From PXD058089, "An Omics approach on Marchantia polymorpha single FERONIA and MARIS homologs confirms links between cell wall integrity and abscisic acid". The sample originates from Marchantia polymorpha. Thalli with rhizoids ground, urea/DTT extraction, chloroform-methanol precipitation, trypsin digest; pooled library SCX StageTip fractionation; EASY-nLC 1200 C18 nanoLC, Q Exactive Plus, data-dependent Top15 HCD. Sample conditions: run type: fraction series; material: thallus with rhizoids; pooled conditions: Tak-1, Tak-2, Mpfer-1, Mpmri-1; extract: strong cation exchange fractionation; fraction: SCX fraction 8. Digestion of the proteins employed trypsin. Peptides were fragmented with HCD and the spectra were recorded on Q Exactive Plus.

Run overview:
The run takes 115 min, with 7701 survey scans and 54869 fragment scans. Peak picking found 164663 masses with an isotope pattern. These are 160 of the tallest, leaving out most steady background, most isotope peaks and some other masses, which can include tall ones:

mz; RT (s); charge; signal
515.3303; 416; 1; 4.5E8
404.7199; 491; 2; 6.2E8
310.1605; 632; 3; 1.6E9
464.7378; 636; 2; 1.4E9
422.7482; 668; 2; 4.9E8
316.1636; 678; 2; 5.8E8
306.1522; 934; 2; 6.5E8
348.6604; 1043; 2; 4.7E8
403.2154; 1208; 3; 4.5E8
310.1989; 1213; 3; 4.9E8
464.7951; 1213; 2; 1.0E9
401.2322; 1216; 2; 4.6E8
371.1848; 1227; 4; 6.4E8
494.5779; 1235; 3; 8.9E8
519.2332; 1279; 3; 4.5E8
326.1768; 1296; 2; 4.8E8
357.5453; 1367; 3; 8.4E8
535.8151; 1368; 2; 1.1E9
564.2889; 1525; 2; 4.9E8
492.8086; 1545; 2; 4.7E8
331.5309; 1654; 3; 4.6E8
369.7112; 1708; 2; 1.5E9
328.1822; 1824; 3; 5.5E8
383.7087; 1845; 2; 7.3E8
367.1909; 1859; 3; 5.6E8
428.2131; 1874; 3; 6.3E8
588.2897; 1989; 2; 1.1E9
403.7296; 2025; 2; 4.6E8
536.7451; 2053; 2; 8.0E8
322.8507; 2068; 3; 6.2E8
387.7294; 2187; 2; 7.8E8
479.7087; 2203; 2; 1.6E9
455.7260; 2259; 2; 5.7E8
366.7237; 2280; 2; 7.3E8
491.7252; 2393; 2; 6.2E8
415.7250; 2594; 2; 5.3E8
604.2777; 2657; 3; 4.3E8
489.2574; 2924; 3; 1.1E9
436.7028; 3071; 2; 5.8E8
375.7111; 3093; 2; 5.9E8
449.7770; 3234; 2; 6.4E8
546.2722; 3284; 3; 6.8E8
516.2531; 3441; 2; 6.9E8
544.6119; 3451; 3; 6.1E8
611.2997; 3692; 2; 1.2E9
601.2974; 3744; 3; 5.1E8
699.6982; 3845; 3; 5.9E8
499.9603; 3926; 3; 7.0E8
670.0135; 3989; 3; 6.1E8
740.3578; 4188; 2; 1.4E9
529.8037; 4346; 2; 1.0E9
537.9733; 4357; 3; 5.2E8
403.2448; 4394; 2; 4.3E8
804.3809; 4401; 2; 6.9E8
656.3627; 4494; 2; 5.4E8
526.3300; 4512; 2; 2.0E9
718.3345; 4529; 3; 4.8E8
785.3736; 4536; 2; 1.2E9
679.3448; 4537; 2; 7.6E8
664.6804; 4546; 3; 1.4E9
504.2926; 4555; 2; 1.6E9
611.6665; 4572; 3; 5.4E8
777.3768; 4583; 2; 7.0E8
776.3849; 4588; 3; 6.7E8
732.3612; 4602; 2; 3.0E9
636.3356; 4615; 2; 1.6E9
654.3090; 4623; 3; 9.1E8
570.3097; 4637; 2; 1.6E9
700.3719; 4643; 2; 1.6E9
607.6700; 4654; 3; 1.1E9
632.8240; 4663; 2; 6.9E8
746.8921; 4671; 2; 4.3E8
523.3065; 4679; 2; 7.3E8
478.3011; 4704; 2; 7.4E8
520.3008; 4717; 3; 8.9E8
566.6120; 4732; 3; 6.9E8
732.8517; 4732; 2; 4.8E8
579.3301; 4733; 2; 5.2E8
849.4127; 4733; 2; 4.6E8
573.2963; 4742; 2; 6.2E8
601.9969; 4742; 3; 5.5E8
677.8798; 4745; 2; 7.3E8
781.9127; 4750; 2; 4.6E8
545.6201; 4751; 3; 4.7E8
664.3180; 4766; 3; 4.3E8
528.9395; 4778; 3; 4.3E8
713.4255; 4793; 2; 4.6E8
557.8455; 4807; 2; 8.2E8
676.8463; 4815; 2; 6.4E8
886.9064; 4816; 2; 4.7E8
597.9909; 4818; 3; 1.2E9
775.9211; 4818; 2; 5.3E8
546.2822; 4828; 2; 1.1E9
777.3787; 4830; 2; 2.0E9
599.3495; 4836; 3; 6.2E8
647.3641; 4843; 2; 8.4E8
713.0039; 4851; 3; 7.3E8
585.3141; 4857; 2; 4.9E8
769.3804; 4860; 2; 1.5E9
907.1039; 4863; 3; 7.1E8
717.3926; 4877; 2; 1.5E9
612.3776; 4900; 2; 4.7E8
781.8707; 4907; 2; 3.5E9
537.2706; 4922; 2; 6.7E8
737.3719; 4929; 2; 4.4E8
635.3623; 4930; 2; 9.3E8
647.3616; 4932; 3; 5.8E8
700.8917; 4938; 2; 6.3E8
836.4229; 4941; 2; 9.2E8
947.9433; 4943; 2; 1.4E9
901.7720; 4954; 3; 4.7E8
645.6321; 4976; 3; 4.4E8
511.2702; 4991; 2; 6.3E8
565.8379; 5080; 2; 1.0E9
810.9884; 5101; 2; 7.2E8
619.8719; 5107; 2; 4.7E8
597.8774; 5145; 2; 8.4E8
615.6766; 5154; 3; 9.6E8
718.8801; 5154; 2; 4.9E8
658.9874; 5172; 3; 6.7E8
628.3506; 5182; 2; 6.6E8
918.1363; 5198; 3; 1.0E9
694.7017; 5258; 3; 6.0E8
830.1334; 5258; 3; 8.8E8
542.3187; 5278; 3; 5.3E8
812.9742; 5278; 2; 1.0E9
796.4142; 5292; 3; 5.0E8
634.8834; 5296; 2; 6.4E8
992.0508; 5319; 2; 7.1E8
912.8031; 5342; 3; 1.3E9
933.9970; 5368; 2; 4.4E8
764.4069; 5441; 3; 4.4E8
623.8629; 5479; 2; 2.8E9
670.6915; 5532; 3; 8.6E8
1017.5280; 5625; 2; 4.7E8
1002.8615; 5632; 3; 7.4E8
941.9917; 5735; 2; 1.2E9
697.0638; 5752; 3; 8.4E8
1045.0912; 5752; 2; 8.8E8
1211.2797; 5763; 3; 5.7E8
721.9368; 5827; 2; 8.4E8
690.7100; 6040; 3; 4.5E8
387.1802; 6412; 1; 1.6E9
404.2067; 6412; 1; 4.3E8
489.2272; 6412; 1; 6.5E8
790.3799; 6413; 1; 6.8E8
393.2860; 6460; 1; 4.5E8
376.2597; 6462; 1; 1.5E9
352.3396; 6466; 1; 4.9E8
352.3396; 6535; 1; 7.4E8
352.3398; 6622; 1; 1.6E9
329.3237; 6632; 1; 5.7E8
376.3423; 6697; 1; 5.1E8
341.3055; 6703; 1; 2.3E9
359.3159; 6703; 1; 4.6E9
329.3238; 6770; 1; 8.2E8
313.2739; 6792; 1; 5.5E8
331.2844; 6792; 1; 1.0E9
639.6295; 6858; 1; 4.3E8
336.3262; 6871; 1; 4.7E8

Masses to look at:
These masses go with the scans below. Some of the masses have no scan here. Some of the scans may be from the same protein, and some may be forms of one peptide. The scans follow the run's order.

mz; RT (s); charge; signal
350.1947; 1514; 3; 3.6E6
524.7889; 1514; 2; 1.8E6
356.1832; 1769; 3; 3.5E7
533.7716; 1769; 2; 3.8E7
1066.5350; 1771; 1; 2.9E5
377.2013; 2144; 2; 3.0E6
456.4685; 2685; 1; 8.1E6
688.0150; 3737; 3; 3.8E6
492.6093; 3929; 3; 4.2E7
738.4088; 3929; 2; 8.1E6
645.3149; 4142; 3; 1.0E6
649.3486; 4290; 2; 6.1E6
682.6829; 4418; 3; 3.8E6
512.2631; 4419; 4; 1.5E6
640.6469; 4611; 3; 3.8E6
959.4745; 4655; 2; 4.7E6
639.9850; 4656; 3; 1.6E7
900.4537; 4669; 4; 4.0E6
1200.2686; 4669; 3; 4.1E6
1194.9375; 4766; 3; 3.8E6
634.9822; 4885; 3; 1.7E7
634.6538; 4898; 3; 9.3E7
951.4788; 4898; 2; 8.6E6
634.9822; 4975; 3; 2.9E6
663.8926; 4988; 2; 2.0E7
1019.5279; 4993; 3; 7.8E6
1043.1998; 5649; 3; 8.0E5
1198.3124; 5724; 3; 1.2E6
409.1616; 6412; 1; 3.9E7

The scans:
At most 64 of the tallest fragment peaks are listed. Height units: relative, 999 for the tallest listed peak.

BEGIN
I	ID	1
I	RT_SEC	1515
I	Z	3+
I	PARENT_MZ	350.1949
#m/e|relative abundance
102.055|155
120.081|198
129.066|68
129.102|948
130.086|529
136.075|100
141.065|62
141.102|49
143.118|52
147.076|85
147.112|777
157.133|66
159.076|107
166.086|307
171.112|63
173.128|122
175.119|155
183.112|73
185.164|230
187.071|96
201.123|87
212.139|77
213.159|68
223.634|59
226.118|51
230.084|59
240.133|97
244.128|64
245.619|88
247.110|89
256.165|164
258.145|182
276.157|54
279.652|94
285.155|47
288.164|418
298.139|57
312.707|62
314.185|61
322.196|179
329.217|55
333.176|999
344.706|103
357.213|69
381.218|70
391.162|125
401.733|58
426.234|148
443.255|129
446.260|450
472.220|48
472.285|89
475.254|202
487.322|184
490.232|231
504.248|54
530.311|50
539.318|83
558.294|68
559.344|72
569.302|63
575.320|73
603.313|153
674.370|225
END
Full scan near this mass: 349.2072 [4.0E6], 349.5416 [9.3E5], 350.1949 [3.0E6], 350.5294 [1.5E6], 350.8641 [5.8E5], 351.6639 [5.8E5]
What each peak is: 147.112 is y1 +K; 276.157 is y2 +E; 333.176 is y3 +G; 446.260 is y4 +L; 223.634 is y4^2; 559.344 is y5 +I; 674.370 is y6 +D; 401.733 is y7^2 +K; 475.254 is y8^2 +M(ox); 247.110 is b2 +VM(ox); 490.232 is b4 +KD; 245.619 is b4^2; 603.313 is b5 +I; 129.102 is y1-H2O; 130.086 is y1-NH3; 258.145 is y2-H2O; 443.255 is y8-CH4SO^2; 183.112 is b2-CH4SO; 426.234 is b4-CH4SO; 472.220 is b4-H2O; 539.318 is b5-CH4SO; 575.320 is a5; 143.118 is internal LG-CO; 159.076 is internal GE-CO; 171.112 is internal LG; 187.071 is internal GE; 244.128 is internal KD; 357.213 is internal KDI; 391.162 is internal M(ox)KD; 504.248 is internal M(ox)KDI; 102.055 is imm E
ID: VM(ox)KDILGEK (0.99)

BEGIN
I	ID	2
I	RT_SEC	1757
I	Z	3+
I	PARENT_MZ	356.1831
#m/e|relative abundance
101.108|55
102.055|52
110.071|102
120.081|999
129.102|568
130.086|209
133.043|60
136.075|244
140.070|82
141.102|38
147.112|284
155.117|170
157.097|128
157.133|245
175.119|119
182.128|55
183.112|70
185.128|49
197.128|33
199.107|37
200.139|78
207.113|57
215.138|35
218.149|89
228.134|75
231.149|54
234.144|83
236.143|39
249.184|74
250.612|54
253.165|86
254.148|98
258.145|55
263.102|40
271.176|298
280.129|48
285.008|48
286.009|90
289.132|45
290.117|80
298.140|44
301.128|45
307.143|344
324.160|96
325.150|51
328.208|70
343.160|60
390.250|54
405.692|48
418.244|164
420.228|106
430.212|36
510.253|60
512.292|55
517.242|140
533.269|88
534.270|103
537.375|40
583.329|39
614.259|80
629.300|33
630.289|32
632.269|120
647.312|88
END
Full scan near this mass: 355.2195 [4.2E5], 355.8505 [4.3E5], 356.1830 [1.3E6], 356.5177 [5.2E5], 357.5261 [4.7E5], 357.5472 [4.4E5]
What each peak is: 147.112 is y1 +K; 307.143 is y2 +C(cam); 420.228 is y3 +L; 534.270 is y4 +N; 325.150 is y5^2 +D; 200.139 is b2 +KA; 271.176 is b3 +A; 418.244 is b4 +F; 533.269 is b5 +D; 647.312 is b6 +N; 324.160 is b6^2; 129.102 is y1-H2O; 130.086 is y1-NH3; 289.132 is y2-H2O; 290.117 is y2-NH3; 517.242 is y4-NH3; 632.269 is y5-NH3; 182.128 is b2-H2O; 183.112 is b2-NH3; 253.165 is b3-H2O; 254.148 is b3-NH3; 629.300 is b6-H2O; 630.289 is b6-NH3; 101.108 is a1; 390.250 is a4; 228.134 is internal NL; 263.102 is internal FD; 343.160 is internal DNL; 120.081 is imm F; 133.043 is imm C(cam)
ID: KAAFDNLC(cam)K (0.99)

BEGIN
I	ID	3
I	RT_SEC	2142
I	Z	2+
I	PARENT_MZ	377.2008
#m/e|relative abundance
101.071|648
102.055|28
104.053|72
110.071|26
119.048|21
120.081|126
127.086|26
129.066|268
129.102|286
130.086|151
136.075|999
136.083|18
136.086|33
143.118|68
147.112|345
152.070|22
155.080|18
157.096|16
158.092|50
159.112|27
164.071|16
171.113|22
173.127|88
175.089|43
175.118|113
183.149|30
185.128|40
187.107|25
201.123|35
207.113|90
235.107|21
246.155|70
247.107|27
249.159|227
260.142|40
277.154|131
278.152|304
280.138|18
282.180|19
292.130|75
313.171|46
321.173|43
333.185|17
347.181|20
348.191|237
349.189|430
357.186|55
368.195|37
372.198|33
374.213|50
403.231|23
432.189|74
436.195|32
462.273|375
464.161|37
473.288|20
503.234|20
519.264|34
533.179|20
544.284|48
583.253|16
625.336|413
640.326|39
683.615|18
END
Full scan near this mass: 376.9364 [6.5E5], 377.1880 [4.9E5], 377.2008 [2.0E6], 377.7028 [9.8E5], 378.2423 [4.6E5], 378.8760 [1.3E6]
What each peak is: 147.112 is y1 +K; 278.152 is y2 +M; 349.189 is y3 +A; 462.273 is y4 +L; 625.336 is y5 +Y; 313.171 is y5^2; 129.066 is b2 +GA; 292.130 is b3 +Y; 129.102 is y1-H2O; 130.086 is y1-NH3; 260.142 is y2-H2O; 101.071 is a2; 368.195 is precursor-H2O^2; 185.128 is internal LA; 207.113 is internal AY-CO; 235.107 is internal AY; 249.159 is internal YL-CO; 277.154 is internal YL; 348.191 is internal AYL; 104.053 is imm M; 136.075 is imm Y
ID: GAYLAMK (0.98)

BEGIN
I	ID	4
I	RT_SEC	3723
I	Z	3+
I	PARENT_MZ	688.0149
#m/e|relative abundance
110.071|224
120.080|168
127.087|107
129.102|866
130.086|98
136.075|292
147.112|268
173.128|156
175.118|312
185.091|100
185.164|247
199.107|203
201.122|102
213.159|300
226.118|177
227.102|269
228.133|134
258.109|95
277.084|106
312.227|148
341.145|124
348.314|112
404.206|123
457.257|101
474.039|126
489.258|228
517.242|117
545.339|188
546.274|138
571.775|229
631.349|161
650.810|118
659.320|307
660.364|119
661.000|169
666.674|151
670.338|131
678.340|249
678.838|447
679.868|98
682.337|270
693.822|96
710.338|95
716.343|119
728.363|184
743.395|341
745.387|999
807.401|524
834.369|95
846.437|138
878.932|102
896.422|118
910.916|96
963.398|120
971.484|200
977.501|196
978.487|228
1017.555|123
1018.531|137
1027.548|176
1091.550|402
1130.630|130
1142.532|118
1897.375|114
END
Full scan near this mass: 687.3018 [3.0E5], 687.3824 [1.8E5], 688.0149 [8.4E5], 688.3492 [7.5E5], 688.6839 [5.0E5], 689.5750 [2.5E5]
What each peak is: 147.112 is y1 +K; 545.339 is y4 +ELR; 660.364 is y5 +D; 807.401 is y6 +M(ox); 404.206 is y6^2; 977.501 is y8 +GI; 489.258 is y8^2; 1091.550 is y9 +N; 546.274 is y9^2; 659.320 is y11^2 +PE; 716.343 is y12^2 +N; 910.916 is y15^2 +M(ox)EI; 631.349 is b5; 745.387 is b6 +N; 971.484 is b8 +PE; 1142.532 is b10 +NG; 571.775 is b10^2; 129.102 is y1-H2O; 130.086 is y1-NH3; 457.257 is y8-CH4SO^2; 1027.548 is y9-CH4SO; 650.810 is y11-NH3^2; 878.932 is y15-CH4SO^2; 728.363 is b6-NH3; 666.674 is precursor-CH4SO^3; 682.337 is precursor-NH3^3; 341.145 is internal NPE
ID: KIM(ox)EINPENGIM(ox)DELRK (0.99)

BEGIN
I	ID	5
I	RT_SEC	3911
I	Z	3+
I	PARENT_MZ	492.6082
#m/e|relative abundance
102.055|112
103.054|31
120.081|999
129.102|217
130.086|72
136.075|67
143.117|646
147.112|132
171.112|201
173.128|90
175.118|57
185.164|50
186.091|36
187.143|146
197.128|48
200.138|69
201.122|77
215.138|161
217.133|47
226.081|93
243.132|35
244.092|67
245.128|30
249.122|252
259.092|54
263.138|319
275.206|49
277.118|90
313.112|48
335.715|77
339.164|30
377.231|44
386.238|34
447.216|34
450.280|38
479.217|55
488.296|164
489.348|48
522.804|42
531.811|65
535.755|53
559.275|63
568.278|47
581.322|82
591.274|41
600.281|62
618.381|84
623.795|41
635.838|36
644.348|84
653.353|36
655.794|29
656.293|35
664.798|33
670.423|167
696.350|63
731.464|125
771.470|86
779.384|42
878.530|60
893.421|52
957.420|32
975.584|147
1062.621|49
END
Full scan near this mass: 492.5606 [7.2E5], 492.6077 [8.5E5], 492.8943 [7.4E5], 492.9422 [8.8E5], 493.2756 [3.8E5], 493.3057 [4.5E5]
What each peak is: 147.112 is y1 +K; 275.206 is y2 +K; 618.381 is y5 +ETL; 731.464 is y6 +L; 878.530 is y7 +F; 975.584 is y8 +P; 488.296 is y8^2; 1062.621 is y9 +S; 531.811 is y9^2; 653.353 is y11^2 +EN; 171.112 is b2 +AV; 129.102 is y1-H2O; 130.086 is y1-NH3; 522.804 is y9-H2O^2; 644.348 is y11-H2O^2; 143.117 is a2; 187.143 is internal TL-CO; 197.128 is internal TL-H2O; 215.138 is internal TL; 217.133 is internal PF-CO; 226.081 is internal EN-H2O; 243.132 is internal LE; 244.092 is internal EN; 245.128 is internal PF; 102.055 is imm E; 120.081 is imm F
ID: AVENSPFLETLKK (0.99)
Probable co-eluting peptide: FEELNM(ox)DMFRK (3+, m/z 492.56): 277.118 is b2; 450.280 is y3; 581.322 is y4; 696.350 is y5; 957.420 is y7

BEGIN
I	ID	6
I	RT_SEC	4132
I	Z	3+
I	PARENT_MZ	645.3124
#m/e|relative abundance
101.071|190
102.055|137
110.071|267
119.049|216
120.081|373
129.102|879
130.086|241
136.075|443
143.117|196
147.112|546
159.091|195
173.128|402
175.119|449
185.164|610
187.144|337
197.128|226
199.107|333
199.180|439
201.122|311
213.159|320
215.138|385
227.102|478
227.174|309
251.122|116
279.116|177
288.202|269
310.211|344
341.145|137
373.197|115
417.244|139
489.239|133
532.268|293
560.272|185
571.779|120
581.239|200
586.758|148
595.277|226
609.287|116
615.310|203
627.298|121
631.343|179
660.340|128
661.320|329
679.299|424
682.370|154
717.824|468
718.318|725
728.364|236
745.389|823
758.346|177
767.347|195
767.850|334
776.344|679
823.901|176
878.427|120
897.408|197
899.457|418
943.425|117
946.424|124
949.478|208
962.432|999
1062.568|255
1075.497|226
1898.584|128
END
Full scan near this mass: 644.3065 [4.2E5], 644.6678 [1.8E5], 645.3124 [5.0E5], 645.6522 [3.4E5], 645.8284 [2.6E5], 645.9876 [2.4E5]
Compared with scan 4, the neutral mass is about 128.11 Da lighter. The peaks in common include scan 4's b5, b6 and b10^2. Moved by the same mass, divided by the ion's charge: scan 4's y5 to 532.268 (y4 here), y6 to 679.299 (y5 here), y11^2 to 595.277 (y10^2 here).
What each peak is: 175.119 is y1 +R; 288.202 is y2 +L; 417.244 is y3 +E; 532.268 is y4 +D; 679.299 is y5 +M(ox); 595.277 is y10^2; 631.343 is b5; 745.389 is b6 +N; 373.197 is b6^2; 571.779 is b10^2; 615.310 is y5-CH4SO; 899.457 is y8-CH4SO; 946.424 is y8-NH3; 586.758 is y10-NH3^2; 251.122 is b4-NH3^2; 728.364 is b6-NH3; 102.055 is imm E
ID: KIM(ox)EINPENGIM(ox)DELR (0.90)

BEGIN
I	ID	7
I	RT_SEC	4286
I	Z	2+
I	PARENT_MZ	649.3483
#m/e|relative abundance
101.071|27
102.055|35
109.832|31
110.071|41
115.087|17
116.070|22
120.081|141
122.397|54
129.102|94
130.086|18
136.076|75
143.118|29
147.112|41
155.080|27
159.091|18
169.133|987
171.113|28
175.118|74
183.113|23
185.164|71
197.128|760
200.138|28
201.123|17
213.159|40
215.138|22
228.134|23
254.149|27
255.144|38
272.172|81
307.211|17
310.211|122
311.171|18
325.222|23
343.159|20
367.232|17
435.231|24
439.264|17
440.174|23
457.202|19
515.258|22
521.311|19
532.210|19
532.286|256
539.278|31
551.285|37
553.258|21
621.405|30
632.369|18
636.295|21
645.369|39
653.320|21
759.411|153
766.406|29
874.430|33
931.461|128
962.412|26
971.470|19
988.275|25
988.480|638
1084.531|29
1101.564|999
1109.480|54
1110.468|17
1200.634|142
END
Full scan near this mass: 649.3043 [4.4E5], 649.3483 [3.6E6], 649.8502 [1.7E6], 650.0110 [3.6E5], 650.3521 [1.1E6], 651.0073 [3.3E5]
What each peak is: nothing assigned
ID: unidentified

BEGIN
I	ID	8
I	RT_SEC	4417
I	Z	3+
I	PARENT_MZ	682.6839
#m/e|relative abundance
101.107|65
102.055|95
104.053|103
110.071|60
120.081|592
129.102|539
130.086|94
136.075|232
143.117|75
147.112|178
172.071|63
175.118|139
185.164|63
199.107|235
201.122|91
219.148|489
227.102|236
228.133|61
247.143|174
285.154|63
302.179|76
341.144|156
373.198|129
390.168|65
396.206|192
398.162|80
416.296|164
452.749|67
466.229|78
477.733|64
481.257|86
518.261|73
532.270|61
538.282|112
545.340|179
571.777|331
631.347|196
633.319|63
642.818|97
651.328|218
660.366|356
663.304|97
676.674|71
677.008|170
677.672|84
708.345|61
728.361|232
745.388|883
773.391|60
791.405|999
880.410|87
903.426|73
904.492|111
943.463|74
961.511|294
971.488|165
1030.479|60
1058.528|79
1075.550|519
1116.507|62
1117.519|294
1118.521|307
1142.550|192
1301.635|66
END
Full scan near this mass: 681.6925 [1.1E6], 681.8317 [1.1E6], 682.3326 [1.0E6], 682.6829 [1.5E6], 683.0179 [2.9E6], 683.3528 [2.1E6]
Against scan 4, the neutral mass is about 15.99 Da lighter. Shared peaks include that scan's b5, b6, b8, b10, b10^2, y1, y4 and y5. Moved by the same mass, divided by the ion's charge: scan 4's y6 to 791.405, y6^2 to 396.206, y8 to 961.511, y8^2 to 481.257, y9 to 1075.550.
What each peak is: 147.112 is y1 +K; 416.296 is y3 +LR; 545.340 is y4 +E; 660.366 is y5 +D; 791.405 is y6 +M; 396.206 is y6^2; 904.492 is y7 +I; 452.749 is y7^2; 961.511 is y8 +G; 481.257 is y8^2; 1075.550 is y9 +N; 538.282 is y9^2; 1301.635 is y11 +PE; 651.328 is y11^2; 708.345 is y12^2 +N; 518.261 is b4; 631.347 is b5 +I; 745.388 is b6 +N; 373.198 is b6^2; 971.488 is b8 +PE; 1142.550 is b10 +NG; 571.777 is b10^2; 129.102 is y1-H2O; 130.086 is y1-NH3; 773.391 is y6-H2O; 1058.528 is y9-NH3; 642.818 is y11-NH3^2; 728.361 is b6-NH3; 477.733 is b8-NH3^2; 101.107 is a1; 676.674 is precursor-H2O^3; 677.008 is precursor-NH3^3; 172.071 is internal NG; 199.107 is internal PE-CO; 227.102 is internal PE; 228.133 is internal IN; 285.154 is internal NGI; 341.144 is internal NPE; 390.168 is internal IM(ox)E; 102.055 is imm E; 104.053 is imm M
ID: KIM(ox)EINPENGIMDELRK (0.99)

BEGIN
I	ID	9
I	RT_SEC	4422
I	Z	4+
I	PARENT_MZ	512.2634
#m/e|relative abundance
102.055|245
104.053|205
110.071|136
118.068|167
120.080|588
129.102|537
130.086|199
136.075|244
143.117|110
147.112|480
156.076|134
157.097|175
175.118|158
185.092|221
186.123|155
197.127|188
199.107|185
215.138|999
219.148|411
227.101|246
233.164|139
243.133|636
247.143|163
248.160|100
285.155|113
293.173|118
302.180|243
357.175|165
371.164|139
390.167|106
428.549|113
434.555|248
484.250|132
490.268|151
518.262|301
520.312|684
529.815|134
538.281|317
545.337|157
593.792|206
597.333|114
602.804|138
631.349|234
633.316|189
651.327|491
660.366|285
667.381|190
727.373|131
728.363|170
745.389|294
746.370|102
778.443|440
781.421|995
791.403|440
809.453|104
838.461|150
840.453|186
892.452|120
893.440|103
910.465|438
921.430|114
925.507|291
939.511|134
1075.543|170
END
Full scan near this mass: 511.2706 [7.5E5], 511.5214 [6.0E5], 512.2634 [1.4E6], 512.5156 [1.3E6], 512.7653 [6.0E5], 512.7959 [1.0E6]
Same neutral mass as scan 8, at another charge and at about the same time. Recurring here: that scan's b6, y1, y4, y5, y6, y9, y9^2 and y11^2.
What each peak is: 147.112 is y1 +K; 545.337 is y4 +ELR; 660.366 is y5 +D; 791.403 is y6 +M; 1075.543 is y9 +NGI; 538.281 is y9^2; 602.804 is y10^2 +E; 651.327 is y11^2 +P; 434.555 is y11^3; 518.262 is b4; 631.349 is b5 +I; 745.389 is b6 +N; 129.102 is y1-H2O; 130.086 is y1-NH3; 593.792 is y10-H2O^2; 727.373 is b6-H2O; 728.363 is b6-NH3; 778.443 is b7-CH4SO; 490.268 is a4; 285.155 is internal NGI; 357.175 is internal EIN; 390.167 is internal IM(ox)E; 102.055 is imm E; 104.053 is imm M
ID: KIM(ox)EINPENGIMDELRK (0.99)

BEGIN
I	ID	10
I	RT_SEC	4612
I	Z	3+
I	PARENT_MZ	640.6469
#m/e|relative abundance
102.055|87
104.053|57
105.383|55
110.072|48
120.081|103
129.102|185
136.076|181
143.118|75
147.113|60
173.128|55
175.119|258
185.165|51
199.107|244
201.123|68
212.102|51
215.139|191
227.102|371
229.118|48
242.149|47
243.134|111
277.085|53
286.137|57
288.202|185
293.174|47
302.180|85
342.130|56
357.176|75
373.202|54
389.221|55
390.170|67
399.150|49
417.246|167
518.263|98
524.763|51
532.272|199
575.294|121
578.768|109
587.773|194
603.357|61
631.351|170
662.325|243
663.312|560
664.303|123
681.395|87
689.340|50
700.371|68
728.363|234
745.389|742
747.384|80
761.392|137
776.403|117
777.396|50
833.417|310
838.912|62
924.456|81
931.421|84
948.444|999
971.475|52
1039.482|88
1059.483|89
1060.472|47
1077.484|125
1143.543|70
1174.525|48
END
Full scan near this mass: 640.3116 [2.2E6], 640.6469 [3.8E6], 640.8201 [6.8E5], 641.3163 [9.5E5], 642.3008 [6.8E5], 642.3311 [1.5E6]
What each peak is: 175.119 is y1 +R; 288.202 is y2 +L; 417.246 is y3 +E; 532.272 is y4 +D; 663.312 is y5 +M; 776.403 is y6 +I; 833.417 is y7 +G; 948.444 is y8 +N(deam); 1077.484 is y9 +E; 587.773 is y10^2 +P; 389.221 is b3 +KIM(ox); 518.263 is b4 +E; 631.351 is b5 +I; 745.389 is b6 +N; 373.202 is b6^2; 1143.543 is b10; 931.421 is y8-NH3; 1059.483 is y9-H2O; 578.768 is y10-H2O^2; 681.395 is b6-CH4SO; 728.363 is b6-NH3; 603.357 is a5; 199.107 is internal PE-CO; 212.102 is internal NP; 215.139 is internal EI-CO; 227.102 is internal PE; 243.134 is internal EI; 277.085 is internal M(ox)E; 286.137 is internal N(deam)GI; 342.130 is internal PEN(deam); 357.176 is internal EIN; 390.170 is internal IM(ox)E; 399.150 is internal PEN(deam)G; 102.055 is imm E; 104.053 is imm M
ID: KIM(ox)EINPEN(deam)GIMDELR isolated at M+1 (0.90)

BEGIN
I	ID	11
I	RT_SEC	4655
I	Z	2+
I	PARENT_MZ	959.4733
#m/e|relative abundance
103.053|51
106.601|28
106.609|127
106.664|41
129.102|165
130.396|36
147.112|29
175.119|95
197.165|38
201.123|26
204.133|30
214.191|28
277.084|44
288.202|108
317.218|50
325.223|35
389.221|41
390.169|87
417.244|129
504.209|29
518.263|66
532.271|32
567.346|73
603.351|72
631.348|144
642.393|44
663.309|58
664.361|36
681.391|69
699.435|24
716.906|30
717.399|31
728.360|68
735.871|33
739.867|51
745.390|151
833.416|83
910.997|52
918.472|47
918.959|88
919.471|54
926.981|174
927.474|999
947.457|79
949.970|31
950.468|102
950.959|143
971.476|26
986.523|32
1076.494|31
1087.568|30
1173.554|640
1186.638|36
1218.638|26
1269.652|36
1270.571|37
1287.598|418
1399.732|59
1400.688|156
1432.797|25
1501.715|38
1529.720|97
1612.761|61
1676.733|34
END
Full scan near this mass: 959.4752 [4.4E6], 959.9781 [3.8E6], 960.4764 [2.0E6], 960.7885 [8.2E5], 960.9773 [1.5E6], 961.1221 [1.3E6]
Against scan 6, the neutral mass is about 15.98 Da lighter. Recurring here: that scan's b5, b6, y1, y2, y3 and y4. Shifted by that mass: that scan's y5 to 663.309.
What each peak is: 175.119 is y1 +R; 288.202 is y2 +L; 417.244 is y3 +E; 532.271 is y4 +D; 663.309 is y5 +M; 833.416 is y7 +GI; 947.457 is y8 +N; 1076.494 is y9 +E; 1173.554 is y10 +P; 1287.598 is y11 +N; 1400.688 is y12 +I; 1529.720 is y13 +E; 389.221 is b3 +KIM(ox); 518.263 is b4 +E; 631.348 is b5 +I; 745.390 is b6 +N; 971.476 is b8 +PE; 1270.571 is y11-NH3; 1612.761 is y14-CH4SO; 325.223 is b3-CH4SO; 567.346 is b5-CH4SO; 681.391 is b6-CH4SO; 728.360 is b6-NH3; 214.191 is a2; 603.351 is a5; 717.399 is a6; 927.474 is precursor-CH4SO^2; 950.468 is precursor-H2O^2; 950.959 is precursor-NH3^2; 277.084 is internal M(ox)E; 390.169 is internal IM(ox)E; 504.209 is internal M(ox)EIN
ID: KIM(ox)EINPENGIMDELR (0.99)

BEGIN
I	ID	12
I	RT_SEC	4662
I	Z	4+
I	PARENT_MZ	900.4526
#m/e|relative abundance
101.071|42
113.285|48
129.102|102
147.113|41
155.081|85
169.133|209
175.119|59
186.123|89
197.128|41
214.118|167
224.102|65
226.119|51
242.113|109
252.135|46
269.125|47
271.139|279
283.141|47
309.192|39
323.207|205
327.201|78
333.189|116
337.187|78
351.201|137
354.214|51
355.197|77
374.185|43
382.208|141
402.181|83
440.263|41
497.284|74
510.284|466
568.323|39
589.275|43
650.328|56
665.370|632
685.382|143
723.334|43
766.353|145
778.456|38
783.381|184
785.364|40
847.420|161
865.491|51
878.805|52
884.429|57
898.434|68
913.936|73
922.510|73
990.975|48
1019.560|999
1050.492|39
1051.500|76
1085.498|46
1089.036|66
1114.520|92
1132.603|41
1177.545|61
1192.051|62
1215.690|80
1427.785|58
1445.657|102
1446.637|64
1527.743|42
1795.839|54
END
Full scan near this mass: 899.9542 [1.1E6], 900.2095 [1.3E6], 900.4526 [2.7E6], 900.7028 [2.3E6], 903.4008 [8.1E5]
What each peak is: 175.119 is y1 +R; 440.263 is y4 +PPA; 497.284 is y5 +G; 568.323 is y6 +A; 665.370 is y7 +P; 333.189 is y7^2; 778.456 is y8 +L; 865.491 is y9 +S; 922.510 is y10 +G; 1019.560 is y11 +P; 510.284 is y11^2; 1215.690 is y13 +PV; 685.382 is y15^2 +PG; 214.118 is b2 +NV; 271.139 is b3 +G; 402.181 is b4 +M; 783.381 is b8; 1051.500 is b11 +PGN; 1050.492 is b21^2; 1114.520 is b22^2 +Q; 766.353 is b8-NH3; 186.123 is a2; 374.185 is a4; 155.081 is internal PG; 169.133 is internal VP-CO; 197.128 is internal VP; 224.102 is internal PGS-H2O; 226.119 is internal PQ; 242.113 is internal PGS; 252.135 is internal PGP; 269.125 is internal PGN; 283.141 is internal PQG; 351.201 is internal PGPV; 355.197 is internal PGSL; 382.208 is internal PQGV; 101.071 is imm Q
ID: NVGMPQGVPGNPPLGQHGQSM(ox)QPGPVPGSLPAGPPAR isolated at M+2 (0.75); alternatively NVGMPQGVPGNPPLGQH(ox)GQSMQPGPVPGSLPAGPPAR isolated at M+2 (0.05)
These differ only in where the modification sits.

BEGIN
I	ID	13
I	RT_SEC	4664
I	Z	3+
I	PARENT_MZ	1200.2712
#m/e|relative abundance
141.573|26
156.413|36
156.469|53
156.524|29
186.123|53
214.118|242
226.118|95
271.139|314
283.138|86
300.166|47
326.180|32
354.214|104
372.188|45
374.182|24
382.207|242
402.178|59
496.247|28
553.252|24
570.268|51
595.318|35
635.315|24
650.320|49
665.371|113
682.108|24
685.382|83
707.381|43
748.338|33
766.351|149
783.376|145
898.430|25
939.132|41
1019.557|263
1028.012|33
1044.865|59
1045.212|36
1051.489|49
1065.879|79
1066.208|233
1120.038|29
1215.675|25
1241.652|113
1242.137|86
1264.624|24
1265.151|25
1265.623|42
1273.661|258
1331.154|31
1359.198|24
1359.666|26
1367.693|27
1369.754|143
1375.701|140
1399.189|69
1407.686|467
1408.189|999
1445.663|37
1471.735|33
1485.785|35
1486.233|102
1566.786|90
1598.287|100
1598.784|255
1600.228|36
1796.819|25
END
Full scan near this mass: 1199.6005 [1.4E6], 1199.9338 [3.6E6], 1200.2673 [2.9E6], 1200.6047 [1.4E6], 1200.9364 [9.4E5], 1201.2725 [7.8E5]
What each peak is: 665.371 is y7; 1019.557 is y11; 1215.675 is y13 +PV; 1369.754 is y15 +PG; 685.382 is y15^2; 1028.012 is y21^2; 1331.154 is y27^2; 1359.666 is y28^2 +G; 1408.189 is y29^2 +P; 1486.233 is y31^2 +GV; 1598.784 is y33^2 +PQ; 214.118 is b2 +NV; 271.139 is b3 +G; 402.178 is b4 +M; 783.376 is b8; 1051.489 is b11 +PGN; 326.180 is y3-NH3; 1265.623 is y26-NH3^2; 1399.189 is y29-H2O^2; 1566.786 is y33-CH4SO^2; 766.351 is b8-NH3; 186.123 is a2; 374.182 is a4; 226.118 is internal PQ; 283.138 is internal PQG; 382.207 is internal PQGV
ID: NVGMPQGVPGNPPLGQHGQSM(ox)Q(deam)PGPVPGSLPAGPPAR isolated at M+1 (0.30); alternatively NVGMPQGVPGNPPLGQHGQ(deam)SM(ox)QPGPVPGSLPAGPPAR isolated at M+1 (0.25); alternatively NVGMPQGVPGN(deam)PPLGQHGQSM(ox)QPGPVPGSLPAGPPAR isolated at M+1 (0.15); alternatively NVGMPQGVPGNPPLGQHGQSM(ox)QPGPVPGSLPAGPPAR isolated at M+2 (0.10)
The extra dalton could be deamidation or an isotope peak.

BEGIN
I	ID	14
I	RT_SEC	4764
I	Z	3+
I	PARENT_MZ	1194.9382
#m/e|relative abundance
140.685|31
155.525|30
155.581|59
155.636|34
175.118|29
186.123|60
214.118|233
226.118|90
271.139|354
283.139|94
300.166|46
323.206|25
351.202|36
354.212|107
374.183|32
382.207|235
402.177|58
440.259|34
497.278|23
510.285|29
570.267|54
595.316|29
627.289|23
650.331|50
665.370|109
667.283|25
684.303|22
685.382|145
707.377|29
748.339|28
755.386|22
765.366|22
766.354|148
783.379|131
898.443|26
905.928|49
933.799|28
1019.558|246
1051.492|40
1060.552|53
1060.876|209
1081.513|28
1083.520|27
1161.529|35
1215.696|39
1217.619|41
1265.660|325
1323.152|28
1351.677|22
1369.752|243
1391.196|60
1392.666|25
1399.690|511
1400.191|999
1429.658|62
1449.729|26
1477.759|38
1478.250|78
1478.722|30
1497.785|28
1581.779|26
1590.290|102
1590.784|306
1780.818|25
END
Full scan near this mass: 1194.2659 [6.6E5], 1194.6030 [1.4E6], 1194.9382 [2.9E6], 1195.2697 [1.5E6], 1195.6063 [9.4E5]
What each peak is: 175.118 is y1 +R; 440.259 is y4 +PPA; 497.278 is y5 +G; 665.370 is y7 +PA; 1019.558 is y11; 510.285 is y11^2; 1215.696 is y13 +PV; 1369.752 is y15 +PG; 685.382 is y15^2; 1497.785 is y16 +Q; 1217.619 is y25^2; 1323.152 is y27^2 +NP; 1351.677 is y28^2 +G; 1400.191 is y29^2 +P; 1449.729 is y30^2 +V; 1478.250 is y31^2 +G; 1590.784 is y33^2 +PQ; 214.118 is b2 +NV; 271.139 is b3 +G; 402.177 is b4 +M; 627.289 is b6 +PQ; 684.303 is b7 +G; 783.379 is b8 +V; 1051.492 is b11 +PGN; 1391.196 is y29-H2O^2; 1581.779 is y33-H2O^2; 667.283 is b7-NH3; 765.366 is b8-H2O; 766.354 is b8-NH3; 186.123 is a2; 374.183 is a4; 755.386 is a8; 226.118 is internal PQ; 283.139 is internal PQG; 351.202 is internal PGPV; 382.207 is internal PQGV
ID: NVGMPQGVPGNPPLGQHGQ(deam)SMQPGPVPGSLPAGPPAR isolated at M+1 (0.30); alternatively NVGMPQGVPGNPPLGQ(deam)HGQSMQPGPVPGSLPAGPPAR isolated at M+1 (0.25); alternatively NVGMPQGVPGNPPLGQHGQSMQ(deam)PGPVPGSLPAGPPAR isolated at M+1 (0.15); alternatively NVGMPQGVPGNPPLGQHGQSMQPGPVPGSLPAGPPAR isolated at M+2 (0.15)
The extra dalton could be deamidation or an isotope peak.

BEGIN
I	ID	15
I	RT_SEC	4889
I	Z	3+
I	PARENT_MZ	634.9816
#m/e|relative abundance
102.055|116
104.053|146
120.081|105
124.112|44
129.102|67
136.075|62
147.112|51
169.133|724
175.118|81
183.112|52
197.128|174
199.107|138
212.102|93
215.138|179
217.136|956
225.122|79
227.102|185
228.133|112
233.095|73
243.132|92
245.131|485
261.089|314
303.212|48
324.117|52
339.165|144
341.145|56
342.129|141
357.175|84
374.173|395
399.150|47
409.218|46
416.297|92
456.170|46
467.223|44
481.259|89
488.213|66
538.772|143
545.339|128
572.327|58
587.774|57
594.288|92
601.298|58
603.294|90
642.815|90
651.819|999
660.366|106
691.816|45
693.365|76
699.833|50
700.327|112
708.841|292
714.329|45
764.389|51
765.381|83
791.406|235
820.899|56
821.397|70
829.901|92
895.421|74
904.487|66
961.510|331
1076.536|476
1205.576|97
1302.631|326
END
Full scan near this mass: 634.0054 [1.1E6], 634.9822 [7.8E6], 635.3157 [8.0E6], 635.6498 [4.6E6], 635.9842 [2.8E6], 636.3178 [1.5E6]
Against scan 9, the neutral mass is about 143.10 Da lighter. The peaks in common include scan 9's y1, y4, y5 and y6.
What each peak is: 147.112 is y1 +K; 303.212 is y2 +R; 416.297 is y3 +L; 545.339 is y4 +E; 660.366 is y5 +D; 791.406 is y6 +M; 904.487 is y7 +I; 961.510 is y8 +G; 481.259 is y8^2; 1076.536 is y9 +N(deam); 538.772 is y9^2; 1205.576 is y10 +E; 603.294 is y10^2; 1302.631 is y11 +P; 651.819 is y11^2; 708.841 is y12^2 +N; 765.381 is y13^2 +I; 829.901 is y14^2 +E; 895.421 is y15^2 +M; 245.131 is b2 +IM; 374.173 is b3 +E; 601.298 is b5 +IN; 129.102 is y1-H2O; 594.288 is y10-H2O^2; 642.815 is y11-H2O^2; 699.833 is y12-H2O^2; 700.327 is y12-NH3^2; 820.899 is y14-H2O^2; 821.397 is y14-NH3^2; 217.136 is a2; 199.107 is internal PE-CO; 212.102 is internal NP; 215.138 is internal EI-CO; 225.122 is internal EI-H2O; 227.102 is internal PE; 228.133 is internal IN; 233.095 is internal ME-CO; 243.132 is internal EI; 261.089 is internal ME; 324.117 is internal PEN(deam)-H2O; 339.165 is internal EIN-H2O; 341.145 is internal NPE; 342.129 is internal PEN(deam); 357.175 is internal EIN; 399.150 is internal PEN(deam)G; 456.170 is internal NPEN(deam); 488.213 is internal MEIN; 102.055 is imm E; 104.053 is imm M
ID: IMEINPEN(deam)GIMDELRK (0.99)

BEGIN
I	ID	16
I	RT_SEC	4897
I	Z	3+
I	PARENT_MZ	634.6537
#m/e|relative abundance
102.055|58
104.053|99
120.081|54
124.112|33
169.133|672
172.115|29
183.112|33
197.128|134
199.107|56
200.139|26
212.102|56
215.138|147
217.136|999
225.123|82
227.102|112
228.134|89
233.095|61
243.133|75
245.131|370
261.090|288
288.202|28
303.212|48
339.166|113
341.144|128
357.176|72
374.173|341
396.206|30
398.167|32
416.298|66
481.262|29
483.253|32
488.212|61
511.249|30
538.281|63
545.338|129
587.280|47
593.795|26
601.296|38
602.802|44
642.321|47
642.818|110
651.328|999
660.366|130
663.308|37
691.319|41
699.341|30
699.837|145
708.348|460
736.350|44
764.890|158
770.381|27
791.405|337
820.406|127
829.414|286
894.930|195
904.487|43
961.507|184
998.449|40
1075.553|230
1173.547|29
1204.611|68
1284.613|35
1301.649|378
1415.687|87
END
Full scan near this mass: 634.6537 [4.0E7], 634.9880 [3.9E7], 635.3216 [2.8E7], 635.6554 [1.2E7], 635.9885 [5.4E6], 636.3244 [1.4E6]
Against scan 15, this peptide measures about 0.98 Da lighter. Shared peaks include that scan's y2, y3, y4, y5, y6, y7, y8 and y8^2. Shifted by that mass, divided by the ion's charge: scan 15's y9 to 1075.553, y9^2 to 538.281, y10^2 to 602.802, y11 to 1301.649, y11^2 to 651.328.
What each peak is: 303.212 is y2 +RK; 416.298 is y3 +L; 545.338 is y4 +E; 660.366 is y5 +D; 791.405 is y6 +M; 396.206 is y6^2; 904.487 is y7 +I; 961.507 is y8 +G; 481.262 is y8^2; 1075.553 is y9 +N; 538.281 is y9^2; 602.802 is y10^2 +E; 1301.649 is y11 +P; 651.328 is y11^2; 1415.687 is y12 +N; 708.348 is y12^2; 764.890 is y13^2 +I; 829.414 is y14^2 +E; 894.930 is y15^2 +M; 245.131 is b2 +IM; 374.173 is b3 +E; 601.296 is b5 +IN; 998.449 is b9; 200.139 is y3-NH3^2; 593.795 is y10-H2O^2; 1284.613 is y11-NH3; 642.321 is y11-H2O^2; 642.818 is y11-NH3^2; 699.341 is y12-H2O^2; 699.837 is y12-NH3^2; 820.406 is y14-H2O^2; 217.136 is a2; 199.107 is internal PE-CO; 212.102 is internal NP; 215.138 is internal EI-CO; 225.123 is internal EI-H2O; 227.102 is internal PE; 228.134 is internal IN; 233.095 is internal ME-CO; 243.133 is internal EI; 261.090 is internal ME; 339.166 is internal EIN-H2O; 341.144 is internal NPE; 357.176 is internal EIN; 398.167 is internal PENG; 488.212 is internal MEIN; 511.249 is internal PENGI; 102.055 is imm E; 104.053 is imm M
ID: IMEINPENGIMDELRK (0.99)

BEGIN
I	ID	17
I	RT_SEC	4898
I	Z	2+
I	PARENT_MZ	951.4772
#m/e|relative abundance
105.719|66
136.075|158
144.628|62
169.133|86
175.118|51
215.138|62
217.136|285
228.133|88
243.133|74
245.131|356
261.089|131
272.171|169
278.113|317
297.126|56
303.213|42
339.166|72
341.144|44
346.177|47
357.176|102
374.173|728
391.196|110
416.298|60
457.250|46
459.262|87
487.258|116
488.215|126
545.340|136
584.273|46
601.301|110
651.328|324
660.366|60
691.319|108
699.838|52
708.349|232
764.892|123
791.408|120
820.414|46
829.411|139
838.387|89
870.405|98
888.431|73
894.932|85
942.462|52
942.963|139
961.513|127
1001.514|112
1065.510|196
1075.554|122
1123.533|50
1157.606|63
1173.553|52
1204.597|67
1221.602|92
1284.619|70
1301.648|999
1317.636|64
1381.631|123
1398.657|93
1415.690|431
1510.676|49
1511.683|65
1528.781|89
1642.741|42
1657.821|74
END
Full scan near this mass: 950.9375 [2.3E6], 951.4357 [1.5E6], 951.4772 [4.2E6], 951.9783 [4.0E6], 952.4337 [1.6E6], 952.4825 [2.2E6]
Same neutral mass as scan 16, in a different charge state and at about the same time. Recurring here: that scan's y9, y11, y11^2, y12, y12^2, y13^2, y14^2 and y15^2.
What each peak is: 303.213 is y2 +RK; 416.298 is y3 +L; 545.340 is y4 +E; 660.366 is y5 +D; 791.408 is y6 +M; 961.513 is y8 +GI; 1075.554 is y9 +N; 1204.597 is y10 +E; 1301.648 is y11 +P; 651.328 is y11^2; 1415.690 is y12 +N; 708.349 is y12^2; 1528.781 is y13 +I; 764.892 is y13^2; 1657.821 is y14 +E; 829.411 is y14^2; 894.932 is y15^2 +M; 245.131 is b2 +IM; 374.173 is b3 +E; 487.258 is b4 +I; 601.301 is b5 +N; 1284.619 is y11-NH3; 1398.657 is y12-NH3; 699.838 is y12-NH3^2; 820.414 is y14-H2O^2; 584.273 is b5-NH3; 217.136 is a2; 346.177 is a3; 459.262 is a4; 942.462 is precursor-H2O^2; 942.963 is precursor-NH3^2; 215.138 is internal EI-CO; 228.133 is internal IN; 243.133 is internal EI; 261.089 is internal ME; 339.166 is internal EIN-H2O; 341.144 is internal NPE; 357.176 is internal EIN; 488.215 is internal MEIN
ID: IMEINPENGIMDELRK (0.99)

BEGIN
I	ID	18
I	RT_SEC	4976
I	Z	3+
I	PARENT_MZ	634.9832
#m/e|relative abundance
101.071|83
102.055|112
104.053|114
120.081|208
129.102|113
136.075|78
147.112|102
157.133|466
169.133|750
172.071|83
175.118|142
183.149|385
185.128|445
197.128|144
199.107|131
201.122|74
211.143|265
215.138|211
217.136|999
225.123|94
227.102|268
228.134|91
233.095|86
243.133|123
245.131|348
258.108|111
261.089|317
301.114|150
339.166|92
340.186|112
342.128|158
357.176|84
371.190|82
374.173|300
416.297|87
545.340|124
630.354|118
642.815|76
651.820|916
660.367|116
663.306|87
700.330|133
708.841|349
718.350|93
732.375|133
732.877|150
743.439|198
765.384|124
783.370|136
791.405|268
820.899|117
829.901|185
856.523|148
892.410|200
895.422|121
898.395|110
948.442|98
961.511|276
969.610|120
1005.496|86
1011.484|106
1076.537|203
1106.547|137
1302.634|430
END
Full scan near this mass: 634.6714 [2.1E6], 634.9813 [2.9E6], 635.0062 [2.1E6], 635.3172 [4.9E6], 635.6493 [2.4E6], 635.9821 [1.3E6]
The same precursor as scan 15. Recurring here: that scan's y8, y9, y11, y11^2, y12^2, y13^2, y14^2 and y15^2.
What each peak is: 147.112 is y1 +K; 416.297 is y3 +LR; 545.340 is y4 +E; 660.367 is y5 +D; 791.405 is y6 +M; 961.511 is y8 +GI; 1076.537 is y9 +N(deam); 1302.634 is y11 +PE; 651.820 is y11^2; 708.841 is y12^2 +N; 765.384 is y13^2 +I; 829.901 is y14^2 +E; 895.422 is y15^2 +M; 245.131 is b2 +IM; 374.173 is b3 +E; 129.102 is y1-H2O; 642.815 is y11-H2O^2; 700.330 is y12-NH3^2; 820.899 is y14-H2O^2; 217.136 is a2; 199.107 is internal PE-CO; 215.138 is internal EI-CO; 225.123 is internal EI-H2O; 227.102 is internal PE; 228.134 is internal IN; 233.095 is internal ME-CO; 243.133 is internal EI; 261.089 is internal ME; 339.166 is internal EIN-H2O; 342.128 is internal PEN(deam); 357.176 is internal EIN; 102.055 is imm E; 104.053 is imm M
ID: IMEINPEN(deam)GIMDELRK (0.99)

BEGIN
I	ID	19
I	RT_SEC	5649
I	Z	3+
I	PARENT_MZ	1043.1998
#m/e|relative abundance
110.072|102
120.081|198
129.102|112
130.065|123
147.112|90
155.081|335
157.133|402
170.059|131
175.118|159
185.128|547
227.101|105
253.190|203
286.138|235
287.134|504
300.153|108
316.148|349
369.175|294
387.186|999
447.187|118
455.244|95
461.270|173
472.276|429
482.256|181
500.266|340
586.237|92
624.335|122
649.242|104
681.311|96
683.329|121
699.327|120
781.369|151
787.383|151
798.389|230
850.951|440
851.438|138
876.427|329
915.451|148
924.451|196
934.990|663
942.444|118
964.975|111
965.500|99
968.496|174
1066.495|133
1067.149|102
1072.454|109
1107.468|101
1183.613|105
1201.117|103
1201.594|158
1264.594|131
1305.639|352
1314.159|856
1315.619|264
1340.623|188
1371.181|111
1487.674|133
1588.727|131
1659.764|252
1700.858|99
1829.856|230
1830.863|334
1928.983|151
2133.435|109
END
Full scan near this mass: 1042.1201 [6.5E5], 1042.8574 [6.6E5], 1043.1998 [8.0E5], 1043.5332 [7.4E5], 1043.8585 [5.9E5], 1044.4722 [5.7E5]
What each peak is: 147.112 is y1 +K; 461.270 is y4 +SLN; 624.335 is y5 +Y; 924.451 is y7 +HY; 1340.623 is y11; 915.451 is y16^2; 1928.983 is y17 +V; 964.975 is y17^2; 1201.117 is y22^2; 1314.159 is y24^2 +PE; 185.128 is b2 +AL; 387.186 is b4 +SD; 500.266 is b5 +L; 129.102 is y1-H2O; 1305.639 is y24-NH3^2; 369.175 is b4-H2O; 482.256 is b5-H2O; 157.133 is a2; 472.276 is a5; 316.148 is internal LSD; 110.072 is imm H; 120.081 is imm F
ID: ALSDLPEGSNTLVGIATFDSTIHYYSLNK isolated at M+1 (0.85)

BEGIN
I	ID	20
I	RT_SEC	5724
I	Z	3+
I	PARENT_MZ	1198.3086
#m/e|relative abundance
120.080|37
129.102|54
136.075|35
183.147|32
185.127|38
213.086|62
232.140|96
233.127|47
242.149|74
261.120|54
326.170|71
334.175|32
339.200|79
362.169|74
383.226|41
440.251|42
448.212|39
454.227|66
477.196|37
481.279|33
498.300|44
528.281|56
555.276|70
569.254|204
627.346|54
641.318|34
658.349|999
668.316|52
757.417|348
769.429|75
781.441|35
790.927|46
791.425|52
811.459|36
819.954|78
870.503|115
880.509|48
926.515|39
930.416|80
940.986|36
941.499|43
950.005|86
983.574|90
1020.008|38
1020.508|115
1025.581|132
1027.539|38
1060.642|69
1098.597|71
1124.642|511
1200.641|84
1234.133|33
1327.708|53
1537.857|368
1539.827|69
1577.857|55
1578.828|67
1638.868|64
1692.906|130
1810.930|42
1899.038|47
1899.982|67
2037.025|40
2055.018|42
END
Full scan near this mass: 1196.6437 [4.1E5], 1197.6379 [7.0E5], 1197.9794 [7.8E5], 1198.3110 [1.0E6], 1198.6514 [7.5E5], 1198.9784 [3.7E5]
What each peak is: 232.140 is y2 +GR; 448.212 is y4 +SE; 658.349 is y6 +PL; 757.417 is y7 +V; 870.503 is y8 +I; 983.574 is y9 +L; 1098.597 is y10 +D; 1327.708 is y12 +QT; 1537.857 is y14 +PL; 769.429 is y14^2; 819.954 is y15^2 +T; 1899.038 is y17 +PY; 950.005 is y17^2; 1234.133 is y22^2; 498.300 is b4; 926.515 is b8; 1025.581 is b9 +V; 1124.642 is b10 +V; 1577.857 is b14; 1692.906 is b15 +D; 1027.539 is b18^2 +PYT; 641.318 is y6-NH3; 941.499 is y17-NH3^2; 481.279 is b4-NH3; 1060.642 is b10-CH4SO; 2037.025 is b18-NH3; 213.086 is internal PD; 233.127 is internal PY-CO; 242.149 is internal LQ; 261.120 is internal PY; 326.170 is internal PDI; 339.200 is internal PLQ; 362.169 is internal PYT; 440.251 is internal TPLQ; 454.227 is internal PDIQ; 477.196 is internal DPYT; 528.281 is internal PAM(ox)LV; 555.276 is internal PLQTD; 569.254 is internal PDIQD; 136.075 is imm Y
ID: KLQQPAM(ox)LVVPDIQDPYTPLQTDLIVPLSEGR isolated at M+2 (0.95)

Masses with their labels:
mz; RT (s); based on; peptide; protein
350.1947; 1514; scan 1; VM(ox)KDILGEK; Histidine kinase/HSP90-like ATPase domain-containing protein (A0A176VW23)
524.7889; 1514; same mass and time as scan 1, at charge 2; VM(ox)KDILGEK; Histidine kinase/HSP90-like ATPase domain-containing protein (A0A176VW23)
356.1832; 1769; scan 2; KAAFDNLC(cam)K; Histidine kinase/HSP90-like ATPase domain-containing protein (A0A176VW23)
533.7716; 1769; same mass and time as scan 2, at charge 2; KAAFDNLC(cam)K; Histidine kinase/HSP90-like ATPase domain-containing protein (A0A176VW23)
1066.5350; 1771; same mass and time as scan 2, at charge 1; KAAFDNLC(cam)K; Histidine kinase/HSP90-like ATPase domain-containing protein (A0A176VW23)
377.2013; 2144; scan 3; GAYLAMK; Protein transport protein Sec24-like CEF (A0AAF6BZ51)
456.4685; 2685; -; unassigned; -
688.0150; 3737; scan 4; KIM(ox)EINPENGIM(ox)DELRK; Histidine kinase/HSP90-like ATPase domain-containing protein (A0A176VW23)
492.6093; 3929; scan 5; AVENSPFLETLKK; Histidine kinase/HSP90-like ATPase domain-containing protein (A0A176VW23)
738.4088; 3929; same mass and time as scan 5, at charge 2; AVENSPFLETLKK; Histidine kinase/HSP90-like ATPase domain-containing protein (A0A176VW23)
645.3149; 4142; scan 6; KIM(ox)EINPENGIM(ox)DELR; Histidine kinase/HSP90-like ATPase domain-containing protein (A0A176VW23)
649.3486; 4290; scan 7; unassigned; -
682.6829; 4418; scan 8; KIM(ox)EINPENGIMDELRK; Histidine kinase/HSP90-like ATPase domain-containing protein (A0A176VW23)
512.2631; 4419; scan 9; KIM(ox)EINPENGIMDELRK; Histidine kinase/HSP90-like ATPase domain-containing protein (A0A176VW23)
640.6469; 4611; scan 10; KIM(ox)EINPEN(deam)GIMDELR isolated at M+1; Histidine kinase/HSP90-like ATPase domain-containing protein (A0A176VW23)
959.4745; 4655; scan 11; KIM(ox)EINPENGIMDELR; Histidine kinase/HSP90-like ATPase domain-containing protein (A0A176VW23)
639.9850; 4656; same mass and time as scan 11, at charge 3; KIM(ox)EINPENGIMDELR; Histidine kinase/HSP90-like ATPase domain-containing protein (A0A176VW23)
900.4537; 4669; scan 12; NVGMPQGVPGNPPLGQHGQSM(ox)QPGPVPGSLPAGPPAR isolated at M+2 (uncertain); Protein transport protein Sec24-like CEF (A0AAF6BZ51), if the peptide is right
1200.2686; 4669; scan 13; NVGMPQGVPGNPPLGQHGQSM(ox)Q(deam)PGPVPGSLPAGPPAR isolated at M+1 (only a guess); Protein transport protein Sec24-like CEF (A0AAF6BZ51), if the peptide is right
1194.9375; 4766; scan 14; NVGMPQGVPGNPPLGQHGQ(deam)SMQPGPVPGSLPAGPPAR isolated at M+1 (uncertain); Protein transport protein Sec24-like CEF (A0AAF6BZ51)
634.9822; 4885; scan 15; IMEINPEN(deam)GIMDELRK; Histidine kinase/HSP90-like ATPase domain-containing protein (A0A176VW23)
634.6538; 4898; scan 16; IMEINPENGIMDELRK; Histidine kinase/HSP90-like ATPase domain-containing protein (A0A176VW23)
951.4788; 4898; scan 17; IMEINPENGIMDELRK; Histidine kinase/HSP90-like ATPase domain-containing protein (A0A176VW23)
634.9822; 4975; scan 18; IMEINPEN(deam)GIMDELRK; Histidine kinase/HSP90-like ATPase domain-containing protein (A0A176VW23)
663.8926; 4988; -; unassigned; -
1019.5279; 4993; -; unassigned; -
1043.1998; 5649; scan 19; ALSDLPEGSNTLVGIATFDSTIHYYSLNK isolated at M+1; Protein transport protein Sec24-like CEF (A0AAF6BZ51)
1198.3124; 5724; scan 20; KLQQPAM(ox)LVVPDIQDPYTPLQTDLIVPLSEGR isolated at M+2; Protein transport protein Sec24-like CEF (A0AAF6BZ51)
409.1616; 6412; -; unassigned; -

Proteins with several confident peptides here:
- Scans 1, 2, 4, 5, 6, 8, 9, 10, 11, 15, 16, 17 and 18: 6 peptides of Histidine kinase/HSP90-like ATPase domain-containing protein (AXG93_523s1080, A0A176VW23). These scans cover residues 598-610, 662-679 and 729-745 of its 825 residues.
- Scans 3, 14, 19 and 20: 4 peptides of Protein transport protein Sec24-like CEF (Mp_7g13350, A0AAF6BZ51). These scans cover residues 56-92, 584-644 and 674-680 of its 1146 residues. Scans 12 and 13 may belong here too.